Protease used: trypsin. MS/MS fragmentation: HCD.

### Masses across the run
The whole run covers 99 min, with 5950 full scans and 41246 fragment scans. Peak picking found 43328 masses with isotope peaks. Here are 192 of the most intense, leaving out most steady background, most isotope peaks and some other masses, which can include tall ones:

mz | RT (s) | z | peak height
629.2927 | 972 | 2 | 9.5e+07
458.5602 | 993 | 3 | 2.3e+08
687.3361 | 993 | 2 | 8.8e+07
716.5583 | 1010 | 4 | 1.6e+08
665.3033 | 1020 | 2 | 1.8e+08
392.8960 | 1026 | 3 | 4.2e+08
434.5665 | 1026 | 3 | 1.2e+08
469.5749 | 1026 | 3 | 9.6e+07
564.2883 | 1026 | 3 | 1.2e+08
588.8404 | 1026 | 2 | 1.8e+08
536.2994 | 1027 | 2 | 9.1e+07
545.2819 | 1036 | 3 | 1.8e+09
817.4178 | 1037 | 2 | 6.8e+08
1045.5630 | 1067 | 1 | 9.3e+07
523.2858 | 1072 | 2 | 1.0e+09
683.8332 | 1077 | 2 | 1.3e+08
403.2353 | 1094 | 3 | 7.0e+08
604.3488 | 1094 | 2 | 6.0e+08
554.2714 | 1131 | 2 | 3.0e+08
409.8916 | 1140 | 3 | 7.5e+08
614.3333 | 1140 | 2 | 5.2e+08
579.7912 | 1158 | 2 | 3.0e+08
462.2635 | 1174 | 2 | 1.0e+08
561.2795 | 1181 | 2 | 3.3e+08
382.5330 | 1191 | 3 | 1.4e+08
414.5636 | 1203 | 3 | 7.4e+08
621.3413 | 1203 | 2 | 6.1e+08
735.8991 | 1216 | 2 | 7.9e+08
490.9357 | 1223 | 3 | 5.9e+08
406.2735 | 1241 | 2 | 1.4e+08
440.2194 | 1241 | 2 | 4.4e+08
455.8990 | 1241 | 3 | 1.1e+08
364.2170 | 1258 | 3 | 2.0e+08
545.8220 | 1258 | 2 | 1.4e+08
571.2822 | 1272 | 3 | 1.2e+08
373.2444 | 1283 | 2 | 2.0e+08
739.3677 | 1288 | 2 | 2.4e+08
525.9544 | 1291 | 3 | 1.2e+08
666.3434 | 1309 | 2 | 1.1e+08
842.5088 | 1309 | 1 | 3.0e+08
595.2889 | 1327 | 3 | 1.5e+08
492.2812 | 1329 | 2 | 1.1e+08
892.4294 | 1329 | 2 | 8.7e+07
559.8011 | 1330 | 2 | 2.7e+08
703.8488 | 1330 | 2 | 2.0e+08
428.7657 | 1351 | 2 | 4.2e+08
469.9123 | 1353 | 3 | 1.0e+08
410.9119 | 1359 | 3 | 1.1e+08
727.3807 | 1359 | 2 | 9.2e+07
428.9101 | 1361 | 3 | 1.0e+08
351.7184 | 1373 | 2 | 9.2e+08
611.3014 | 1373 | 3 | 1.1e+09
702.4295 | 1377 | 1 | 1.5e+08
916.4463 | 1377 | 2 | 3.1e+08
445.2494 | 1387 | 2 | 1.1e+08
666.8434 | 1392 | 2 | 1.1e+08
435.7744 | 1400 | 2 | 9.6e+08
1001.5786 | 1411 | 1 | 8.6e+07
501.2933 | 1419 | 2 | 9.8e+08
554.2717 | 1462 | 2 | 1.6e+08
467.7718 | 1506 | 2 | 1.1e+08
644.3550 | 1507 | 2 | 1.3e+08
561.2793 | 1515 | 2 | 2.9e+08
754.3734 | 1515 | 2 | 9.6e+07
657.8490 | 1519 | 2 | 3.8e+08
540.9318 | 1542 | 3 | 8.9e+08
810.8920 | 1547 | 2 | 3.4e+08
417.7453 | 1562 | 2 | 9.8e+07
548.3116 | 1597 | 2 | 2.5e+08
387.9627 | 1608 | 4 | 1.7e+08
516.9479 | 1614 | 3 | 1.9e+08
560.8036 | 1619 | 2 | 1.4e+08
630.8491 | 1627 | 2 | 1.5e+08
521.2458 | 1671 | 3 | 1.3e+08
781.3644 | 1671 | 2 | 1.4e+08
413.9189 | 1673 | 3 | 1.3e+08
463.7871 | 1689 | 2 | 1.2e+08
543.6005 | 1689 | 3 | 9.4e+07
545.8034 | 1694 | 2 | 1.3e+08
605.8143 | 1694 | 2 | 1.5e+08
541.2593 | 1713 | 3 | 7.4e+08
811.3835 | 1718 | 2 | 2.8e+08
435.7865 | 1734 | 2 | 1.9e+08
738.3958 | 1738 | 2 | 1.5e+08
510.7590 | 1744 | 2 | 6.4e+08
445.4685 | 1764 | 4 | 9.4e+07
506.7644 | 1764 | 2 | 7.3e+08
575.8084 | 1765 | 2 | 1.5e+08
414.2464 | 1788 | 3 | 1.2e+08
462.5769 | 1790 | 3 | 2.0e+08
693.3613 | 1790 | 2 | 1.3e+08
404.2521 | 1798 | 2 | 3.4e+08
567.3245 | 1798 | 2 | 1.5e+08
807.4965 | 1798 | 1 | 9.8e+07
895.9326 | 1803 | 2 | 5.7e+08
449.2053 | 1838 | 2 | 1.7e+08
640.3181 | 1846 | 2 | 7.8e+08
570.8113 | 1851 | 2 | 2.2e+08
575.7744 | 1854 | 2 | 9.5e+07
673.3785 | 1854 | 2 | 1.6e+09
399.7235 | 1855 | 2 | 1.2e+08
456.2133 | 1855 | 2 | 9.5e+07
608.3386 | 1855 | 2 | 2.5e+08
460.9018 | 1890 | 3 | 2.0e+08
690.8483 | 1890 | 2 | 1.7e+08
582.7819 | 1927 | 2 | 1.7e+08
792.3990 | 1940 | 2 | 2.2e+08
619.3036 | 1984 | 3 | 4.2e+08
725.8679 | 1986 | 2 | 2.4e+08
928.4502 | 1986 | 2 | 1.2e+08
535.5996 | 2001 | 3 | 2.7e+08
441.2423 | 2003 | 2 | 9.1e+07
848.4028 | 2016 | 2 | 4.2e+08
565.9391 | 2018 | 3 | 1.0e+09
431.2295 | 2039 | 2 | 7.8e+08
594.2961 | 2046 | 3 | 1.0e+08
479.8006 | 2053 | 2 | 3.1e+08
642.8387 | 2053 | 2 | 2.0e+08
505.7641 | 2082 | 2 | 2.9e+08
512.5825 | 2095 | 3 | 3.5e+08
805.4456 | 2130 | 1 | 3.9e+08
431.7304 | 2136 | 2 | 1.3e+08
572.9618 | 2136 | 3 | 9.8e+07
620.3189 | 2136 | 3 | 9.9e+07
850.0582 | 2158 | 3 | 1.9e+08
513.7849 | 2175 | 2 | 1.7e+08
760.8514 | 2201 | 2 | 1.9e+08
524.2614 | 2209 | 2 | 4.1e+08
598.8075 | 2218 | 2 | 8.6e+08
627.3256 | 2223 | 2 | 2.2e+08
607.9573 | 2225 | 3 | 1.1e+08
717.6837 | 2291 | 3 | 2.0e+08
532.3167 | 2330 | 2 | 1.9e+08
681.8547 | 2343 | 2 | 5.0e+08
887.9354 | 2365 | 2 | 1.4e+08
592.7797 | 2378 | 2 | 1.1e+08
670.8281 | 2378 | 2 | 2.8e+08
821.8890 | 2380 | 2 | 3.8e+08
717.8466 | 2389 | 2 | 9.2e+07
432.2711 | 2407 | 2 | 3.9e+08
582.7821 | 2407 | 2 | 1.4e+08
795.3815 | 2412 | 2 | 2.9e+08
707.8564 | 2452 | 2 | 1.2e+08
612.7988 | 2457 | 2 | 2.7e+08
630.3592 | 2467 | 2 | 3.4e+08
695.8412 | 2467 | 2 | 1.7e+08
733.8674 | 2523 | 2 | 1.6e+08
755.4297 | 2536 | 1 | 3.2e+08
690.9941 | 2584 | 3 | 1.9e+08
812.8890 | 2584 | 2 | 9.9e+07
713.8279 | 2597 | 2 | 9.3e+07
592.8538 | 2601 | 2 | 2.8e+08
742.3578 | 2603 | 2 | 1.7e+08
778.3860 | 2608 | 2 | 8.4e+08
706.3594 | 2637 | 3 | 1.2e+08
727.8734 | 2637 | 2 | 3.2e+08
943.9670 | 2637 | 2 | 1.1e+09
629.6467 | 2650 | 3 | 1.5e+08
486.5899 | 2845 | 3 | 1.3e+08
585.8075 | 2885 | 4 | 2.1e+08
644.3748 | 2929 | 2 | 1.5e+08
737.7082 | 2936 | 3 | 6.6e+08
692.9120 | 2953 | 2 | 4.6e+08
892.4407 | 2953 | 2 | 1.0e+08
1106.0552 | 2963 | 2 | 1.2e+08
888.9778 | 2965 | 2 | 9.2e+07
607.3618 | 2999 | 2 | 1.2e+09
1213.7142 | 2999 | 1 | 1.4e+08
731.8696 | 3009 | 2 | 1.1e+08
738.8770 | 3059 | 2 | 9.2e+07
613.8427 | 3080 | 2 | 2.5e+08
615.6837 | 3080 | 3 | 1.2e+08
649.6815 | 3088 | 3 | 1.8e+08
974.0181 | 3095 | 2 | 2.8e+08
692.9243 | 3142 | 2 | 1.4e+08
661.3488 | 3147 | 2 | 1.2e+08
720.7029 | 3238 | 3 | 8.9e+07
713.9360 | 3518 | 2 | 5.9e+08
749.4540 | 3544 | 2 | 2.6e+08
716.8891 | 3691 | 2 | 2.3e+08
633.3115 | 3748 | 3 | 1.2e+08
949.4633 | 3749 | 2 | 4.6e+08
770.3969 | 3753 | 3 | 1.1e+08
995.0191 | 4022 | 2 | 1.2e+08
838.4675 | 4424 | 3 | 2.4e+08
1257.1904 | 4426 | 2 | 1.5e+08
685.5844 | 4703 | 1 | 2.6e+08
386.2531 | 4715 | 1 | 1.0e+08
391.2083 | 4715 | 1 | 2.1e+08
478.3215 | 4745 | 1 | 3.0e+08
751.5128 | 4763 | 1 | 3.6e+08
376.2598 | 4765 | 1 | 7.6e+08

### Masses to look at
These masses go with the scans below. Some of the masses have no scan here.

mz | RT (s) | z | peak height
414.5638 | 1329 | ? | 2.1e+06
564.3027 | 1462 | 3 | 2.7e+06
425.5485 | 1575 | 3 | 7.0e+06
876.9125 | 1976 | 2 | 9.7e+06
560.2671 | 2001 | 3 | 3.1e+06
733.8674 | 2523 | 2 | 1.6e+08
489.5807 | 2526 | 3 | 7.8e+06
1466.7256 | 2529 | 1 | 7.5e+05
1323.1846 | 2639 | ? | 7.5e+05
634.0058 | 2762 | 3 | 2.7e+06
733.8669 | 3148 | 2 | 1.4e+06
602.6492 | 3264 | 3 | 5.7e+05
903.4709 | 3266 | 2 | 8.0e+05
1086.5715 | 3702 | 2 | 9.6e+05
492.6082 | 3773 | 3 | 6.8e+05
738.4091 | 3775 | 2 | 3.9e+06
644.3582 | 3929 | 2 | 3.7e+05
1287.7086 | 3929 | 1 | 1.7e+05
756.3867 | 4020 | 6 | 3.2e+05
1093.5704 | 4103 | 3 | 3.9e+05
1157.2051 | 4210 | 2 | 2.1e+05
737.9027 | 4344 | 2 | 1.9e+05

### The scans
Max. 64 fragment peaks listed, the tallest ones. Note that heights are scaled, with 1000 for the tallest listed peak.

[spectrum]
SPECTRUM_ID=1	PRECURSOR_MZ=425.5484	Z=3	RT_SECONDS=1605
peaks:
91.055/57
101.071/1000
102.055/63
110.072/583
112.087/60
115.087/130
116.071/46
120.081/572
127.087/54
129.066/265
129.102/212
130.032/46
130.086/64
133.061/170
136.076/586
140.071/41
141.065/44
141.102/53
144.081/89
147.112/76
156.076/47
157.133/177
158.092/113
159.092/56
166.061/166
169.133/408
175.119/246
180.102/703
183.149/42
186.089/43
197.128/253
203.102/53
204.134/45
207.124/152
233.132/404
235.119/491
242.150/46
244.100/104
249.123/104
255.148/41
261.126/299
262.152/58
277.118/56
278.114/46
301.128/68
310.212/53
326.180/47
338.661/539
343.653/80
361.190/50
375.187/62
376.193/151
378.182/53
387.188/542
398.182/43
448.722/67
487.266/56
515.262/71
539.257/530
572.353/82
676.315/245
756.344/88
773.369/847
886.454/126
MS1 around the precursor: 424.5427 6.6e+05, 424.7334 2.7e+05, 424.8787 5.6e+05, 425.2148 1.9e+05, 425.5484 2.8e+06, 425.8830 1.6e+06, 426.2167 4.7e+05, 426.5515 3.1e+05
Potential peptides:
#1 GALM[Oxidation]LPHYNSR: 0.99
Assignments: 101.071 -> a2; 773.369 -> y6; 136.076 -> immonium Y; 110.072 -> immonium H; 387.188 -> y6(2+); 338.661 -> y5(2+); 539.257 -> y4; 235.119 -> internal-PH; 261.126 -> y4-18(2+); 129.066 -> b2; 175.119 -> y1; 676.315 -> y5; 207.124 -> internal-PH-28; 376.193 -> y3; 886.454 -> y7; 158.092 -> y1-17; 756.344 -> y6-17; 301.128 -> internal-HY; 112.087 -> immonium R-17; 262.152 -> y2; 378.182 -> y6-18(2+); 278.114 -> internal-YN; 242.150 -> b3; 398.182 -> internal-PHY

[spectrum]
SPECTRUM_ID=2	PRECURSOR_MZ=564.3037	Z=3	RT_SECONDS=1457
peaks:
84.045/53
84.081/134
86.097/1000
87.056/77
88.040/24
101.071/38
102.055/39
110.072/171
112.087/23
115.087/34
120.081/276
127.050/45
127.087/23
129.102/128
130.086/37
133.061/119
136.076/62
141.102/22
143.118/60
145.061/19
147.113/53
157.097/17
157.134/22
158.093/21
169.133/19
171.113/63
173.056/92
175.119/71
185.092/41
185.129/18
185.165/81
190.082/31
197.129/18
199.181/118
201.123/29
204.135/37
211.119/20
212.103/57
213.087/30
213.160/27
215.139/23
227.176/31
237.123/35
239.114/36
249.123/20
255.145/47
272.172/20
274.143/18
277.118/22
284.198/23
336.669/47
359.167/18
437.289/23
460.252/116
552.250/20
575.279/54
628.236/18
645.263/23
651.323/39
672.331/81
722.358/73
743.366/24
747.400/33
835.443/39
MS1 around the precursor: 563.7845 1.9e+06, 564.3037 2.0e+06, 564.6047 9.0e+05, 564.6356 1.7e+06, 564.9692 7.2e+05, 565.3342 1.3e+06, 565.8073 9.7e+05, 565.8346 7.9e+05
Potential peptides:
#1 AASQHGVALIAPDTSPR: 0.90
Assignments: 86.097 -> immonium L/I; 110.072 -> immonium H; 129.102 -> internal-GV-28; 199.181 -> internal-LI-28; 460.252 -> y4; 672.331 -> y6; 722.358 -> b8; 175.119 -> y1; 171.113 -> internal-VA; 143.118 -> internal-VA-28; 212.103 -> b3-18; 575.279 -> y5; 84.045 -> immonium Q-17; 255.145 -> y2-17; 336.669 -> y6(2+); 185.092 -> internal-SP; 835.443 -> b9; 651.323 -> b7; 101.071 -> immonium Q; 239.114 -> b5-18(2+); 115.087 -> a2; 227.176 -> internal-LI; 213.087 -> internal-PD; 743.366 -> y7; 88.040 -> immonium D; 284.198 -> internal-VAL; 112.087 -> immonium R-17; 157.134 -> internal-AL-28; 158.093 -> y1-17; 552.250 -> b6; 272.172 -> y2; 185.129 -> internal-AL; 157.097 -> internal-GV

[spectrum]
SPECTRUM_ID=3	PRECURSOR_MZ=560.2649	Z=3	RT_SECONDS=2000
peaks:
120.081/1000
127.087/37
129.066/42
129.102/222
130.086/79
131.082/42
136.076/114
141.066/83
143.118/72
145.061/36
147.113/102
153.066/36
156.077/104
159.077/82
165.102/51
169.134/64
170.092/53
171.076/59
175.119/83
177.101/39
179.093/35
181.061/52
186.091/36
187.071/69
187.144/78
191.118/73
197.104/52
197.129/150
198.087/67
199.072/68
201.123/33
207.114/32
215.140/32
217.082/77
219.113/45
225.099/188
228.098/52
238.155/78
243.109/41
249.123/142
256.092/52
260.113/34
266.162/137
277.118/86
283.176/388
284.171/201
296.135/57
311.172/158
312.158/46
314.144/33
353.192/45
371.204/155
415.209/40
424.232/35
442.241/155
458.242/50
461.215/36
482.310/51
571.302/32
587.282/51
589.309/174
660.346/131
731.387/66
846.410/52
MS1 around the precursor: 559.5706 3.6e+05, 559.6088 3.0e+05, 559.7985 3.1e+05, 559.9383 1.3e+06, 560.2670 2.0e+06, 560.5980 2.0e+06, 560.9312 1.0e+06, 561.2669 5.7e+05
Potential peptides:
#1 N[Ammonia-loss]TIFESGTDAAFASHK: 0.25
#2 another sequence or form: 0.75
Assignments: 120.081 -> immonium F; 129.102 -> y1-18; 284.171 -> y2; 225.099 -> internal-SH; 589.309 -> y5; 442.241 -> y4; 371.204 -> y3; 197.129 -> internal-TI-18; 249.123 -> internal-FE-28; 266.162 -> y2-18; 660.346 -> y6; 147.113 -> y1; 277.118 -> internal-FE; 141.066 -> internal-GT-18; 159.077 -> internal-GT; 130.086 -> y1-17; 187.144 -> internal-TI-28; 217.082 -> internal-ES; 191.118 -> internal-AF-28; 187.071 -> internal-DA; 199.072 -> b2; 731.387 -> y7; 171.076 -> a2; 296.135 -> internal-ASH; 197.104 -> internal-SH-28; 846.410 -> y8; 181.061 -> b2-18; 312.158 -> b3; 353.192 -> y3-18; 219.113 -> internal-AF; 131.082 -> internal-GT-28; 177.101 -> y3-18(2+); 145.061 -> internal-SG; 424.232 -> y4-18; 215.140 -> internal-TI; 571.302 -> y5-18

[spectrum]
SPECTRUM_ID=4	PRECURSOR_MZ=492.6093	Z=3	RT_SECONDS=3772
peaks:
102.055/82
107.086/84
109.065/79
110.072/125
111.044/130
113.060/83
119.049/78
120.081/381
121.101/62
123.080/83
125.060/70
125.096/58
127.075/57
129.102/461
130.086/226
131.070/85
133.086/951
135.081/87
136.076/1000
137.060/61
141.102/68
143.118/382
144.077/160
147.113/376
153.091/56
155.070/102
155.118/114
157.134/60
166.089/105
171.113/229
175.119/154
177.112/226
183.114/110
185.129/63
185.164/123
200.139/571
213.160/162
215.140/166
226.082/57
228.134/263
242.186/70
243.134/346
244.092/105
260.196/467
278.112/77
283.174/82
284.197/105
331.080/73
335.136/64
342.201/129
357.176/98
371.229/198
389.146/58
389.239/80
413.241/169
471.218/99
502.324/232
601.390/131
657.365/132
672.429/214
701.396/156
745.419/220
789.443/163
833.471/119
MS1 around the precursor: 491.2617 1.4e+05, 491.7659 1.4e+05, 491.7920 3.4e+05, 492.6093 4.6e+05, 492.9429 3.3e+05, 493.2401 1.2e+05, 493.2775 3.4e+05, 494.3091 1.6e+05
Potential peptides:
#1 NIENYGLAVLEIK: 0.99
Assignments: 136.076 -> immonium Y; 200.139 -> a2; 260.196 -> y2; 129.102 -> y1-18; 147.113 -> y1; 228.134 -> b2; 502.324 -> y4; 130.086 -> y1-17; 672.429 -> y6; 371.229 -> y3-18; 413.241 -> internal-AVLE; 601.390 -> y5; 342.201 -> internal-VLE; 284.197 -> internal-LAV; 471.218 -> b4; 357.176 -> b3; 102.055 -> immonium E; 389.239 -> y3; 242.186 -> y2-18; 335.136 -> internal-NYG

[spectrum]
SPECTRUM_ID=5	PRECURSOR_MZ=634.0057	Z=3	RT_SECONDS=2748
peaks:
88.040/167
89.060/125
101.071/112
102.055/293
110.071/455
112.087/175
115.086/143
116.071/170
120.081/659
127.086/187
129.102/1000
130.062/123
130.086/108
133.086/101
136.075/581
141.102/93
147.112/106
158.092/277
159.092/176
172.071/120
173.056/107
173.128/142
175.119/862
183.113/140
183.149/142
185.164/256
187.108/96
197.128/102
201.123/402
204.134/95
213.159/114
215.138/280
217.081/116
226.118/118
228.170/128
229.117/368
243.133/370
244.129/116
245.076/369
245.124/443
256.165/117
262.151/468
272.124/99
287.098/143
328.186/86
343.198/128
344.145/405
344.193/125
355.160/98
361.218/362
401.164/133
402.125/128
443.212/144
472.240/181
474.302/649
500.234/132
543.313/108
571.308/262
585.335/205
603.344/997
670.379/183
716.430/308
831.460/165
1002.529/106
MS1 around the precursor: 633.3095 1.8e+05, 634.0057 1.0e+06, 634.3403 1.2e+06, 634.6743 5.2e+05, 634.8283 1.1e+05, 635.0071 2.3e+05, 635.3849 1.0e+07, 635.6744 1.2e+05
Potential peptides:
#1 VKDEVVLDGNDIELVSR: 0.99
Assignments: 603.344 -> y5; 175.119 -> y1; 474.302 -> y4; 262.151 -> y2; 245.124 -> y2-17; 344.145 -> internal-DEV; 361.218 -> y3; 716.430 -> y6; 102.055 -> immonium E; 158.092 -> y1-17; 571.308 -> b5; 585.335 -> y5-18; 670.379 -> b6; 472.240 -> b4; 112.087 -> immonium R-17; 88.040 -> immonium D; 831.460 -> y7; 443.212 -> internal-DEVV; 287.098 -> internal-DGN; 402.125 -> internal-DGND; 343.198 -> b3; 228.170 -> b2; 344.193 -> y3-17; 543.313 -> a5; 1002.529 -> y9; 328.186 -> internal-EVV

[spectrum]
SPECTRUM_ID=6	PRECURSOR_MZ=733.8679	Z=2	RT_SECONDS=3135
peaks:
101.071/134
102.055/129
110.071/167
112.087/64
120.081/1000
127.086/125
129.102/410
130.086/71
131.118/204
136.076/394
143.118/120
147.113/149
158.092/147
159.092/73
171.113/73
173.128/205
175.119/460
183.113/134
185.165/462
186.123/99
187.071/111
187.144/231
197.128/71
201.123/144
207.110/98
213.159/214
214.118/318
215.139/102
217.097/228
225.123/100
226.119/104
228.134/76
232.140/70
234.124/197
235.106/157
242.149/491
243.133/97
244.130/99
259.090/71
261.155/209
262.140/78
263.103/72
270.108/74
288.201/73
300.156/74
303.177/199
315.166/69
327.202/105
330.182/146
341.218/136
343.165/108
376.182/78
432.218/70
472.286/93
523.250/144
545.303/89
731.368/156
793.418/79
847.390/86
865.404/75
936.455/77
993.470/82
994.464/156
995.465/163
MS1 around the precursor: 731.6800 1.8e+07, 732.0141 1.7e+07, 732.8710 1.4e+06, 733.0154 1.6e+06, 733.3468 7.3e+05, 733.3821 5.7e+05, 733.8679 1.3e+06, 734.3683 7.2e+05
Potential peptides:
#1 IVNFQGDAVFDNK: 0.99
Assignments: 120.081 -> immonium F; 185.165 -> a2; 129.102 -> y1-18; 213.159 -> b2; 261.155 -> y2; 147.113 -> y1; 523.250 -> y4; 101.071 -> immonium Q; 327.202 -> b3; 244.130 -> y2-17; 847.390 -> y8-18; 993.470 -> y9; 376.182 -> y3; 865.404 -> y8; 130.086 -> y1-17

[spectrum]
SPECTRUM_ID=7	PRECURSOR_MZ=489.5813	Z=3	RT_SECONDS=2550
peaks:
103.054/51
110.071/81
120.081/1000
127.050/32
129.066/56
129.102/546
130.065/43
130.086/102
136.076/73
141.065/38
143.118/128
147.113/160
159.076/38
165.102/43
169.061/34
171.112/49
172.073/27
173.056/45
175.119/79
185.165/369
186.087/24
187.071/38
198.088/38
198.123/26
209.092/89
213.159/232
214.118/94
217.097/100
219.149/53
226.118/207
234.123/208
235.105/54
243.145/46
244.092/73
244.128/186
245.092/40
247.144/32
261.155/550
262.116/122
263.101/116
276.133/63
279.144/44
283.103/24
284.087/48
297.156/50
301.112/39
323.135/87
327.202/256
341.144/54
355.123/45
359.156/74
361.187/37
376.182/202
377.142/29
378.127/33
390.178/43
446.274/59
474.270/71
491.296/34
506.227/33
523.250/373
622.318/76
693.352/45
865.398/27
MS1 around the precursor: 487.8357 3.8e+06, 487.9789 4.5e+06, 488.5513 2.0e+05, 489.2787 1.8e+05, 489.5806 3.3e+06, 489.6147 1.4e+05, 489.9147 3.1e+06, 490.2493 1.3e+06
Same neutral mass as scan 6, in a different charge state, but 10 min earlier. Shared peaks include scan 6's b2, b3, y1, y2, y3, y4 and y8.
Potential peptides:
#1 IVNFQGDAVFDNK: 0.99
Assignments: 120.081 -> immonium F; 261.155 -> y2; 129.102 -> y1-18; 523.250 -> y4; 185.165 -> a2; 327.202 -> b3; 213.159 -> b2; 234.123 -> internal-NF-28; 376.182 -> y3; 244.128 -> y2-17; 147.113 -> y1; 143.118 -> internal-AV-28; 262.116 -> internal-NF; 263.101 -> internal-FD; 130.086 -> y1-17; 214.118 -> internal-VN; 622.318 -> y5; 359.156 -> y3-17; 244.092 -> internal-GDA; 474.270 -> b4; 276.133 -> internal-FQ; 446.274 -> a4; 235.105 -> internal-FD-28; 219.149 -> internal-VF-28; 171.112 -> internal-AV; 243.145 -> y2-18; 693.352 -> y6; 173.056 -> internal-GD; 390.178 -> internal-NFQ; 301.112 -> internal-QGD; 159.076 -> internal-DA-28; 187.071 -> internal-DA; 361.187 -> internal-VNF; 506.227 -> y4-17; 247.144 -> internal-VF; 377.142 -> internal-FDN; 865.398 -> y8; 186.087 -> internal-QG

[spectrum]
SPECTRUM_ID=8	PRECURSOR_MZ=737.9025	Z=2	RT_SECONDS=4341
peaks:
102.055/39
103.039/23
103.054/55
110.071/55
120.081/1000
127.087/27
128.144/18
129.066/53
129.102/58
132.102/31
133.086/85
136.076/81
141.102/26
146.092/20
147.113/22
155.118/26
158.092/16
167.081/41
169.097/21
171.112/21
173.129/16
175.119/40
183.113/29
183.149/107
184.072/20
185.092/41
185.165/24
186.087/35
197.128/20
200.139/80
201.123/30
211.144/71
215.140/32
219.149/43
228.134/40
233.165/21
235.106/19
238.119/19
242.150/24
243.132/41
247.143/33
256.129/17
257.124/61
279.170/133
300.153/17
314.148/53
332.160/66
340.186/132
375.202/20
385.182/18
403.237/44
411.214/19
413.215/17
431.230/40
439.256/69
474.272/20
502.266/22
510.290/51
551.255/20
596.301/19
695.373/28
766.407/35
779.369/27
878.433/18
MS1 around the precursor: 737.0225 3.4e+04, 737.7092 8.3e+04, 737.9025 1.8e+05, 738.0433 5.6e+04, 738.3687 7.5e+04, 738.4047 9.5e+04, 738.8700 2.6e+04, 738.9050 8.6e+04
Potential peptides:
#1 AGQPIEVAPSFVFL: 0.70
#2 another sequence or form: 0.30
Assignments: 120.081 -> immonium F; 279.170 -> y2; 340.186 -> internal-PIE; 439.256 -> internal-PIEV; 332.160 -> internal-PSF; 257.124 -> b3; 314.148 -> internal-PSF-18; 129.066 -> b2; 510.290 -> internal-PIEVA; 431.230 -> internal-PSFV; 102.055 -> immonium E; 766.407 -> b8; 132.102 -> y1; 695.373 -> b7; 596.301 -> b6; 238.119 -> internal-APS-18; 300.153 -> internal-EVA; 256.129 -> internal-APS

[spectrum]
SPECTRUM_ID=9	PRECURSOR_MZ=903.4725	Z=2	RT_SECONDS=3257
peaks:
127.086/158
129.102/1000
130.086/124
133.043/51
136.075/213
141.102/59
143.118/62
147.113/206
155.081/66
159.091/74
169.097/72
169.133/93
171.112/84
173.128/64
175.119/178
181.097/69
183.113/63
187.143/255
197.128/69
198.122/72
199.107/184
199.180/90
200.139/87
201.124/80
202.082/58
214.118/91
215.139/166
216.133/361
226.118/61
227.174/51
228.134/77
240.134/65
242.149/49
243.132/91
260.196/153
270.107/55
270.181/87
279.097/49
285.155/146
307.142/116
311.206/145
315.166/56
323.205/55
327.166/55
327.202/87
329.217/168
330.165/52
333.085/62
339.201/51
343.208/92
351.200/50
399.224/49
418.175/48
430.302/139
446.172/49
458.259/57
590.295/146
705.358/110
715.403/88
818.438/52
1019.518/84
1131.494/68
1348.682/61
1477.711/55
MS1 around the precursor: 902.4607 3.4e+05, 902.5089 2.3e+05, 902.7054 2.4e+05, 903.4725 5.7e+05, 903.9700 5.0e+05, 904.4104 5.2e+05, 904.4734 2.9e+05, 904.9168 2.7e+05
Potential peptides:
#1 SKIESELSNIC[Carbamidomethyl]DGILK: 0.99
Assignments: 129.102 -> y1-18; 216.133 -> b2; 147.113 -> y1; 199.107 -> b2-17; 329.217 -> b3; 260.196 -> y2; 311.206 -> b3-18; 430.302 -> y4; 130.086 -> y1-17; 705.358 -> y6; 1019.518 -> y9; 198.122 -> b2-18; 333.085 -> internal-C[Carbamidomethyl]DG; 1348.682 -> y12; 458.259 -> b4; 315.166 -> internal-LSN; 1477.711 -> y13; 330.165 -> internal-IES; 818.438 -> y7; 133.043 -> immonium C(cam); 399.224 -> internal-DGIL; 446.172 -> internal-IC[Carbamidomethyl]DG

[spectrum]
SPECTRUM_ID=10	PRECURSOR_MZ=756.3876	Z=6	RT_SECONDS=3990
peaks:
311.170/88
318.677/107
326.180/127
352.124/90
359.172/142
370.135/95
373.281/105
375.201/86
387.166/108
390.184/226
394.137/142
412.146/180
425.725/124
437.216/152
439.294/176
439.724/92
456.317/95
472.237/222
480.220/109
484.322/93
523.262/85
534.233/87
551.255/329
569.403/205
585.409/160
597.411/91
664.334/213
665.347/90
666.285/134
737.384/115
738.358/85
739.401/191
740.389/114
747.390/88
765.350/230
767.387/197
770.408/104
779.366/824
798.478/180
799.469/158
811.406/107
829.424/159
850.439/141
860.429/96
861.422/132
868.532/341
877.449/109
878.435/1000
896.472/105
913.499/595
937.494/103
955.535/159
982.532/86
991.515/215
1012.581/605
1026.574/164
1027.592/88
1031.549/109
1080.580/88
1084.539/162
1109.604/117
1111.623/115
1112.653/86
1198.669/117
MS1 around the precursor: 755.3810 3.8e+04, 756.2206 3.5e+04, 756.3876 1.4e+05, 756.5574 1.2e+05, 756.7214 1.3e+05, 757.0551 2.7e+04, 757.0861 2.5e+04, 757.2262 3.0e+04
Potential peptides: unidentified

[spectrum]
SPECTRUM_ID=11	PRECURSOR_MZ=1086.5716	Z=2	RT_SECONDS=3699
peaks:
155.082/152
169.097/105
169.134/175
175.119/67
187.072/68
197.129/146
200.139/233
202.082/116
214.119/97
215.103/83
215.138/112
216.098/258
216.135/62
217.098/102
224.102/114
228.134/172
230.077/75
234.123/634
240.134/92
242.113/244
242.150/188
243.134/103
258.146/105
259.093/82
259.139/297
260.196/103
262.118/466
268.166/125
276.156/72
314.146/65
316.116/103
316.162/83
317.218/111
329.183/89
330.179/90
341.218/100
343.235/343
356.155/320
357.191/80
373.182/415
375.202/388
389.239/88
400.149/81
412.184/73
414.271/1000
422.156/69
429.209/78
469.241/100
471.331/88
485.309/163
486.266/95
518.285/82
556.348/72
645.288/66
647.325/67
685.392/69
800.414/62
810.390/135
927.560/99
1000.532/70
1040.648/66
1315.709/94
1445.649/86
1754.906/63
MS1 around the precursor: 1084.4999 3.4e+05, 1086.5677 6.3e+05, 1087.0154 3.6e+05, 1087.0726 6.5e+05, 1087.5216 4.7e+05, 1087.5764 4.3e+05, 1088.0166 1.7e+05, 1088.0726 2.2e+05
Potential peptides:
#1 VDTNSNLLTTITVDEAAPGLK: 0.99
Assignments: 414.271 -> y4; 485.309 -> y5; 317.218 -> y3; 260.196 -> y2; 1315.709 -> y13; 215.103 -> b2; 412.184 -> b4-18; 556.348 -> y6; 1000.532 -> y10; 685.392 -> y7; 800.414 -> y8

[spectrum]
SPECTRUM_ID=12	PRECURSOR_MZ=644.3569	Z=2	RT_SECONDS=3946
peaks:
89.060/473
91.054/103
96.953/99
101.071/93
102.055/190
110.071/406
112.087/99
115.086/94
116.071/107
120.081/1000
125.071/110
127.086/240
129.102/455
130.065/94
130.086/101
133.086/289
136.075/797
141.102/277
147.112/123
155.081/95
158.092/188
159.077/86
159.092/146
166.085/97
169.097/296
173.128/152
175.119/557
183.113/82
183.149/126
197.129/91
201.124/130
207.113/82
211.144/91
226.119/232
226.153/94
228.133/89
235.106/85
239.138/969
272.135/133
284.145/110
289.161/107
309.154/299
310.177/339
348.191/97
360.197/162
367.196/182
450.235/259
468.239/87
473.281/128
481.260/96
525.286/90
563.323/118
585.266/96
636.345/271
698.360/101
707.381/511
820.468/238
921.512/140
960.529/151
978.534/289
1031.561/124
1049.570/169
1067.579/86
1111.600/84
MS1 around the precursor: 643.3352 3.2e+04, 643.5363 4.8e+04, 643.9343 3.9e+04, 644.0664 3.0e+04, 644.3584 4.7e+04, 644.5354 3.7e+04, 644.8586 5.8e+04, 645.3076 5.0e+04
Potential peptides:
#1 [Formyl]-LPAGTIAYLANR: 0.85
#2 another sequence or form: 0.15
Assignments: 239.138 -> b2; 136.075 -> immonium Y; 175.119 -> y1; 707.381 -> y6; 310.177 -> b3; 169.097 -> internal-PA; 978.534 -> y9; 141.102 -> internal-PA-28; 636.345 -> y5; 450.235 -> b5-18; 820.468 -> y7; 226.119 -> internal-PAG; 158.092 -> y1-17; 367.196 -> b4; 1049.570 -> y10; 360.197 -> y3; 960.529 -> y9-18; 921.512 -> y8; 272.135 -> y2-17; 473.281 -> y4; 1031.561 -> y10-18; 563.323 -> b6-18; 289.161 -> y2; 112.087 -> immonium R-17; 348.191 -> internal-IAY; 481.260 -> y9-17(2+); 211.144 -> a2; 525.286 -> y10(2+); 468.239 -> b5; 159.077 -> internal-GT; 235.106 -> internal-AY; 207.113 -> internal-AY-28

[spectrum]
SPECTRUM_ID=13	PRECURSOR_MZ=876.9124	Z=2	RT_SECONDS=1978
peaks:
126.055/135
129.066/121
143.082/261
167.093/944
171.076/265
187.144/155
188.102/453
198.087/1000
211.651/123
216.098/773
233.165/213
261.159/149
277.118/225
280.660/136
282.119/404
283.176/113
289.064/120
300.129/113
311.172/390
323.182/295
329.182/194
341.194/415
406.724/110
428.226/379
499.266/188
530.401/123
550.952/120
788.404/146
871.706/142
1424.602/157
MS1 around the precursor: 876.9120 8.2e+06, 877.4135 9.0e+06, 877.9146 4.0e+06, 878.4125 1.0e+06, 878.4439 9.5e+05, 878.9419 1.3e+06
Potential peptides:
#1 NTIFESGTDAAFASH[Carbamidomethyl]K: 0.35
#2 another sequence or form: 0.65
Assignments: 198.087 -> b2-18; 216.098 -> b2; 188.102 -> a2; 341.194 -> y2; 282.119 -> internal-SH[Carbamidomethyl]; 311.172 -> b3-18; 428.226 -> y3; 323.182 -> y2-18; 143.082 -> internal-AA; 277.118 -> internal-FE; 233.165 -> internal-IF-28; 329.182 -> b3; 499.266 -> y4; 261.159 -> internal-IF; 788.404 -> y7

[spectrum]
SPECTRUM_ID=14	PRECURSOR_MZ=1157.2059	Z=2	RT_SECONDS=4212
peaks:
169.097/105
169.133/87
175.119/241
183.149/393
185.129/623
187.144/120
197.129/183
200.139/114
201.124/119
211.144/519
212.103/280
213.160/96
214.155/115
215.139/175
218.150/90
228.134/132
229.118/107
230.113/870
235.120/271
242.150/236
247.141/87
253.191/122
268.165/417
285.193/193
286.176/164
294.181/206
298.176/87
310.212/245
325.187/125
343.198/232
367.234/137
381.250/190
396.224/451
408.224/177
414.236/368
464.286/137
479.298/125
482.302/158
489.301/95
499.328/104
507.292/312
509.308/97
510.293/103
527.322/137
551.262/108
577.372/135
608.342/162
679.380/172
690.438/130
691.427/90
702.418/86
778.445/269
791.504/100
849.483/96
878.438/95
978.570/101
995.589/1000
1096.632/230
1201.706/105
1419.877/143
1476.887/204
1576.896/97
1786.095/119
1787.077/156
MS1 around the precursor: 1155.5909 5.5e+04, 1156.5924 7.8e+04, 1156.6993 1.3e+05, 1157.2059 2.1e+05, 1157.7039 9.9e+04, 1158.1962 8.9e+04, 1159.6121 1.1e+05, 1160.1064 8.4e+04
Potential peptides:
#1 ALTQIPLVGPLLTPPVNVTAVAK with an M+1 precursor: 0.99
Assignments: 995.589 -> y10; 185.129 -> b2; 396.224 -> b4-18; 268.165 -> b3-18; 414.236 -> b4; 507.292 -> internal-PPVNV; 310.212 -> internal-PLV; 242.150 -> internal-AVA; 343.198 -> internal-LTQ; 1096.632 -> y11; 294.181 -> internal-PPV; 1476.887 -> y15; 381.250 -> internal-GPLL; 408.224 -> internal-PPVN; 286.176 -> b3; 608.342 -> internal-PPVNVT; 1419.877 -> y14; 527.322 -> b5; 464.286 -> internal-PLVGP; 367.234 -> internal-PLVG; 577.372 -> internal-PLVGPL; 325.187 -> internal-LTQ-18; 201.124 -> y2-17; 1786.095 -> y18; 200.139 -> y2-18; 499.328 -> a5; 510.293 -> b5-17; 978.570 -> y10-17; 509.308 -> b5-18; 489.301 -> y5; 218.150 -> y2; 702.418 -> y7

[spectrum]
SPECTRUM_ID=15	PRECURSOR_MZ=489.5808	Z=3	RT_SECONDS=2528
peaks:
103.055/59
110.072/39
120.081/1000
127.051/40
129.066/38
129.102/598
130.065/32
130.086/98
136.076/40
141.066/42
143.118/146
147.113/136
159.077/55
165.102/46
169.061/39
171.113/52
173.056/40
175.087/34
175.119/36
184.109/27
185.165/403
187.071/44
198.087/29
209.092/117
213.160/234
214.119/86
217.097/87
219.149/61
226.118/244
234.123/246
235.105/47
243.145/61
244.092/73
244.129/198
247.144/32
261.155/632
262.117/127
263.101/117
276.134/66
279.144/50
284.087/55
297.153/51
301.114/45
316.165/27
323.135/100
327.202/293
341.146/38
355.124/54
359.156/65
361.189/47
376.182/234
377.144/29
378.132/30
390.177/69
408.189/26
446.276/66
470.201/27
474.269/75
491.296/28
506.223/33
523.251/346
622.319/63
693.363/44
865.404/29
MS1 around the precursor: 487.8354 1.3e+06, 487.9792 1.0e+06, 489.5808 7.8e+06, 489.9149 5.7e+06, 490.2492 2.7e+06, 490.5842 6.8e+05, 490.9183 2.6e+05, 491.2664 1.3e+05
Same neutral mass as scan 6, in a different charge state, but 10 min earlier. Recurring here: that scan's b2, b3, y1, y2, y3, y4 and y8.
Potential peptides:
#1 IVNFQGDAVFDNK: 0.99
Assignments: 120.081 -> immonium F; 261.155 -> y2; 129.102 -> y1-18; 185.165 -> a2; 523.251 -> y4; 327.202 -> b3; 234.123 -> internal-NF-28; 376.182 -> y3; 213.160 -> b2; 244.129 -> y2-17; 143.118 -> internal-AV-28; 147.113 -> y1; 262.117 -> internal-NF; 263.101 -> internal-FD; 130.086 -> y1-17; 214.119 -> internal-VN; 474.269 -> b4; 244.092 -> internal-GDA; 390.177 -> internal-NFQ; 446.276 -> a4; 276.134 -> internal-FQ; 359.156 -> y3-17; 622.319 -> y5; 219.149 -> internal-VF-28; 243.145 -> y2-18; 159.077 -> internal-DA-28; 171.113 -> internal-AV; 235.105 -> internal-FD-28; 361.189 -> internal-VNF; 301.114 -> internal-QGD; 187.071 -> internal-DA; 173.056 -> internal-GD; 506.223 -> y4-17; 247.144 -> internal-VF; 377.144 -> internal-FDN; 865.404 -> y8

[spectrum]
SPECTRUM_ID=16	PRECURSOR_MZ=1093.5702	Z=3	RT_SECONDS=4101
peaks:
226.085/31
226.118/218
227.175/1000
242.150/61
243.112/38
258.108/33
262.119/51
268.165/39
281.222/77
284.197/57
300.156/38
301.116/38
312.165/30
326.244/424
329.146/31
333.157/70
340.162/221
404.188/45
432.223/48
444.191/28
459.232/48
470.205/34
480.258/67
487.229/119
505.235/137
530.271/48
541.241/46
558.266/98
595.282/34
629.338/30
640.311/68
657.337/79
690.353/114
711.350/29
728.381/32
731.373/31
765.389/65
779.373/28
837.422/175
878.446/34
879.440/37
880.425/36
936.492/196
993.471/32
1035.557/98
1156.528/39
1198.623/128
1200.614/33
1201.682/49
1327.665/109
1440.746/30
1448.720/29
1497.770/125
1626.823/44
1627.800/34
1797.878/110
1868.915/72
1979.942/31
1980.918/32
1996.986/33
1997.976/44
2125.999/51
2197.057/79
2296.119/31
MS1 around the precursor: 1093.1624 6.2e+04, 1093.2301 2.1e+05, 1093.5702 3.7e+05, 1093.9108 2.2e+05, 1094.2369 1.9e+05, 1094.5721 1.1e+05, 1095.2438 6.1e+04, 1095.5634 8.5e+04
Potential peptides:
#1 IILGPKKIADM[Oxidation]FPFFEGTVFENGIDAAYR with an M+3 precursor: 0.30
#2 IILGPKKIADM[Oxidation]FPFFEGTVFEN[Deamidated]GIDAAYR with an M+2 precursor: 0.25
#3 another sequence or form: 0.45
A deamidated peptide is hard to tell from a heavier isotope of the unmodified one.
Assignments, taking the likeliest candidate: 227.175 -> b2; 690.353 -> y6-18; 480.258 -> y4; 765.389 -> y7; 284.197 -> internal-ILG; 268.165 -> internal-LGP; 300.156 -> internal-IAD; 301.116 -> internal-ENG; 879.440 -> y8; 595.282 -> y5; 258.108 -> internal-DAA

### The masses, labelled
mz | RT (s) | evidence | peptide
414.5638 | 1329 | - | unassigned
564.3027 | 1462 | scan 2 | AASQHGVALIAPDTSPR
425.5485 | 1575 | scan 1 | GALM[Oxidation]LPHYNSR
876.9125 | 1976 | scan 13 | NTIFESGTDAAFASH[Carbamidomethyl]K (only a guess)
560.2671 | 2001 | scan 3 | N[Ammonia-loss]TIFESGTDAAFASHK (only a guess)
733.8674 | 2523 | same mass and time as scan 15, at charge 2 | IVNFQGDAVFDNK
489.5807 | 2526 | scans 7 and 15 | IVNFQGDAVFDNK
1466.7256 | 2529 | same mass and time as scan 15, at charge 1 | IVNFQGDAVFDNK
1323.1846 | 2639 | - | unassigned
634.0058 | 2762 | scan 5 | VKDEVVLDGNDIELVSR
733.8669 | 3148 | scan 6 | IVNFQGDAVFDNK
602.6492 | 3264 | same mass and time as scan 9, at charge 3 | SKIESELSNIC[Carbamidomethyl]DGILK
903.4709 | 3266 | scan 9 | SKIESELSNIC[Carbamidomethyl]DGILK
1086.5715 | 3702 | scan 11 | VDTNSNLLTTITVDEAAPGLK
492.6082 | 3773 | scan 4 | NIENYGLAVLEIK
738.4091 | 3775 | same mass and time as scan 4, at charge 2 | NIENYGLAVLEIK
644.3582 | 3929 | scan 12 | [Formyl]-LPAGTIAYLANR
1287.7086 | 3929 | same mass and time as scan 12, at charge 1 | [Formyl]-LPAGTIAYLANR
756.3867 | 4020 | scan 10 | unassigned
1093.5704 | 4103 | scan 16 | IILGPKKIADM[Oxidation]FPFFEGTVFENGIDAAYR with an M+3 precursor (only a guess)
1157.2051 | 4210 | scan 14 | ALTQIPLVGPLLTPPVNVTAVAK with an M+1 precursor
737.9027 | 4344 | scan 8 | AGQPIEVAPSFVFL (uncertain)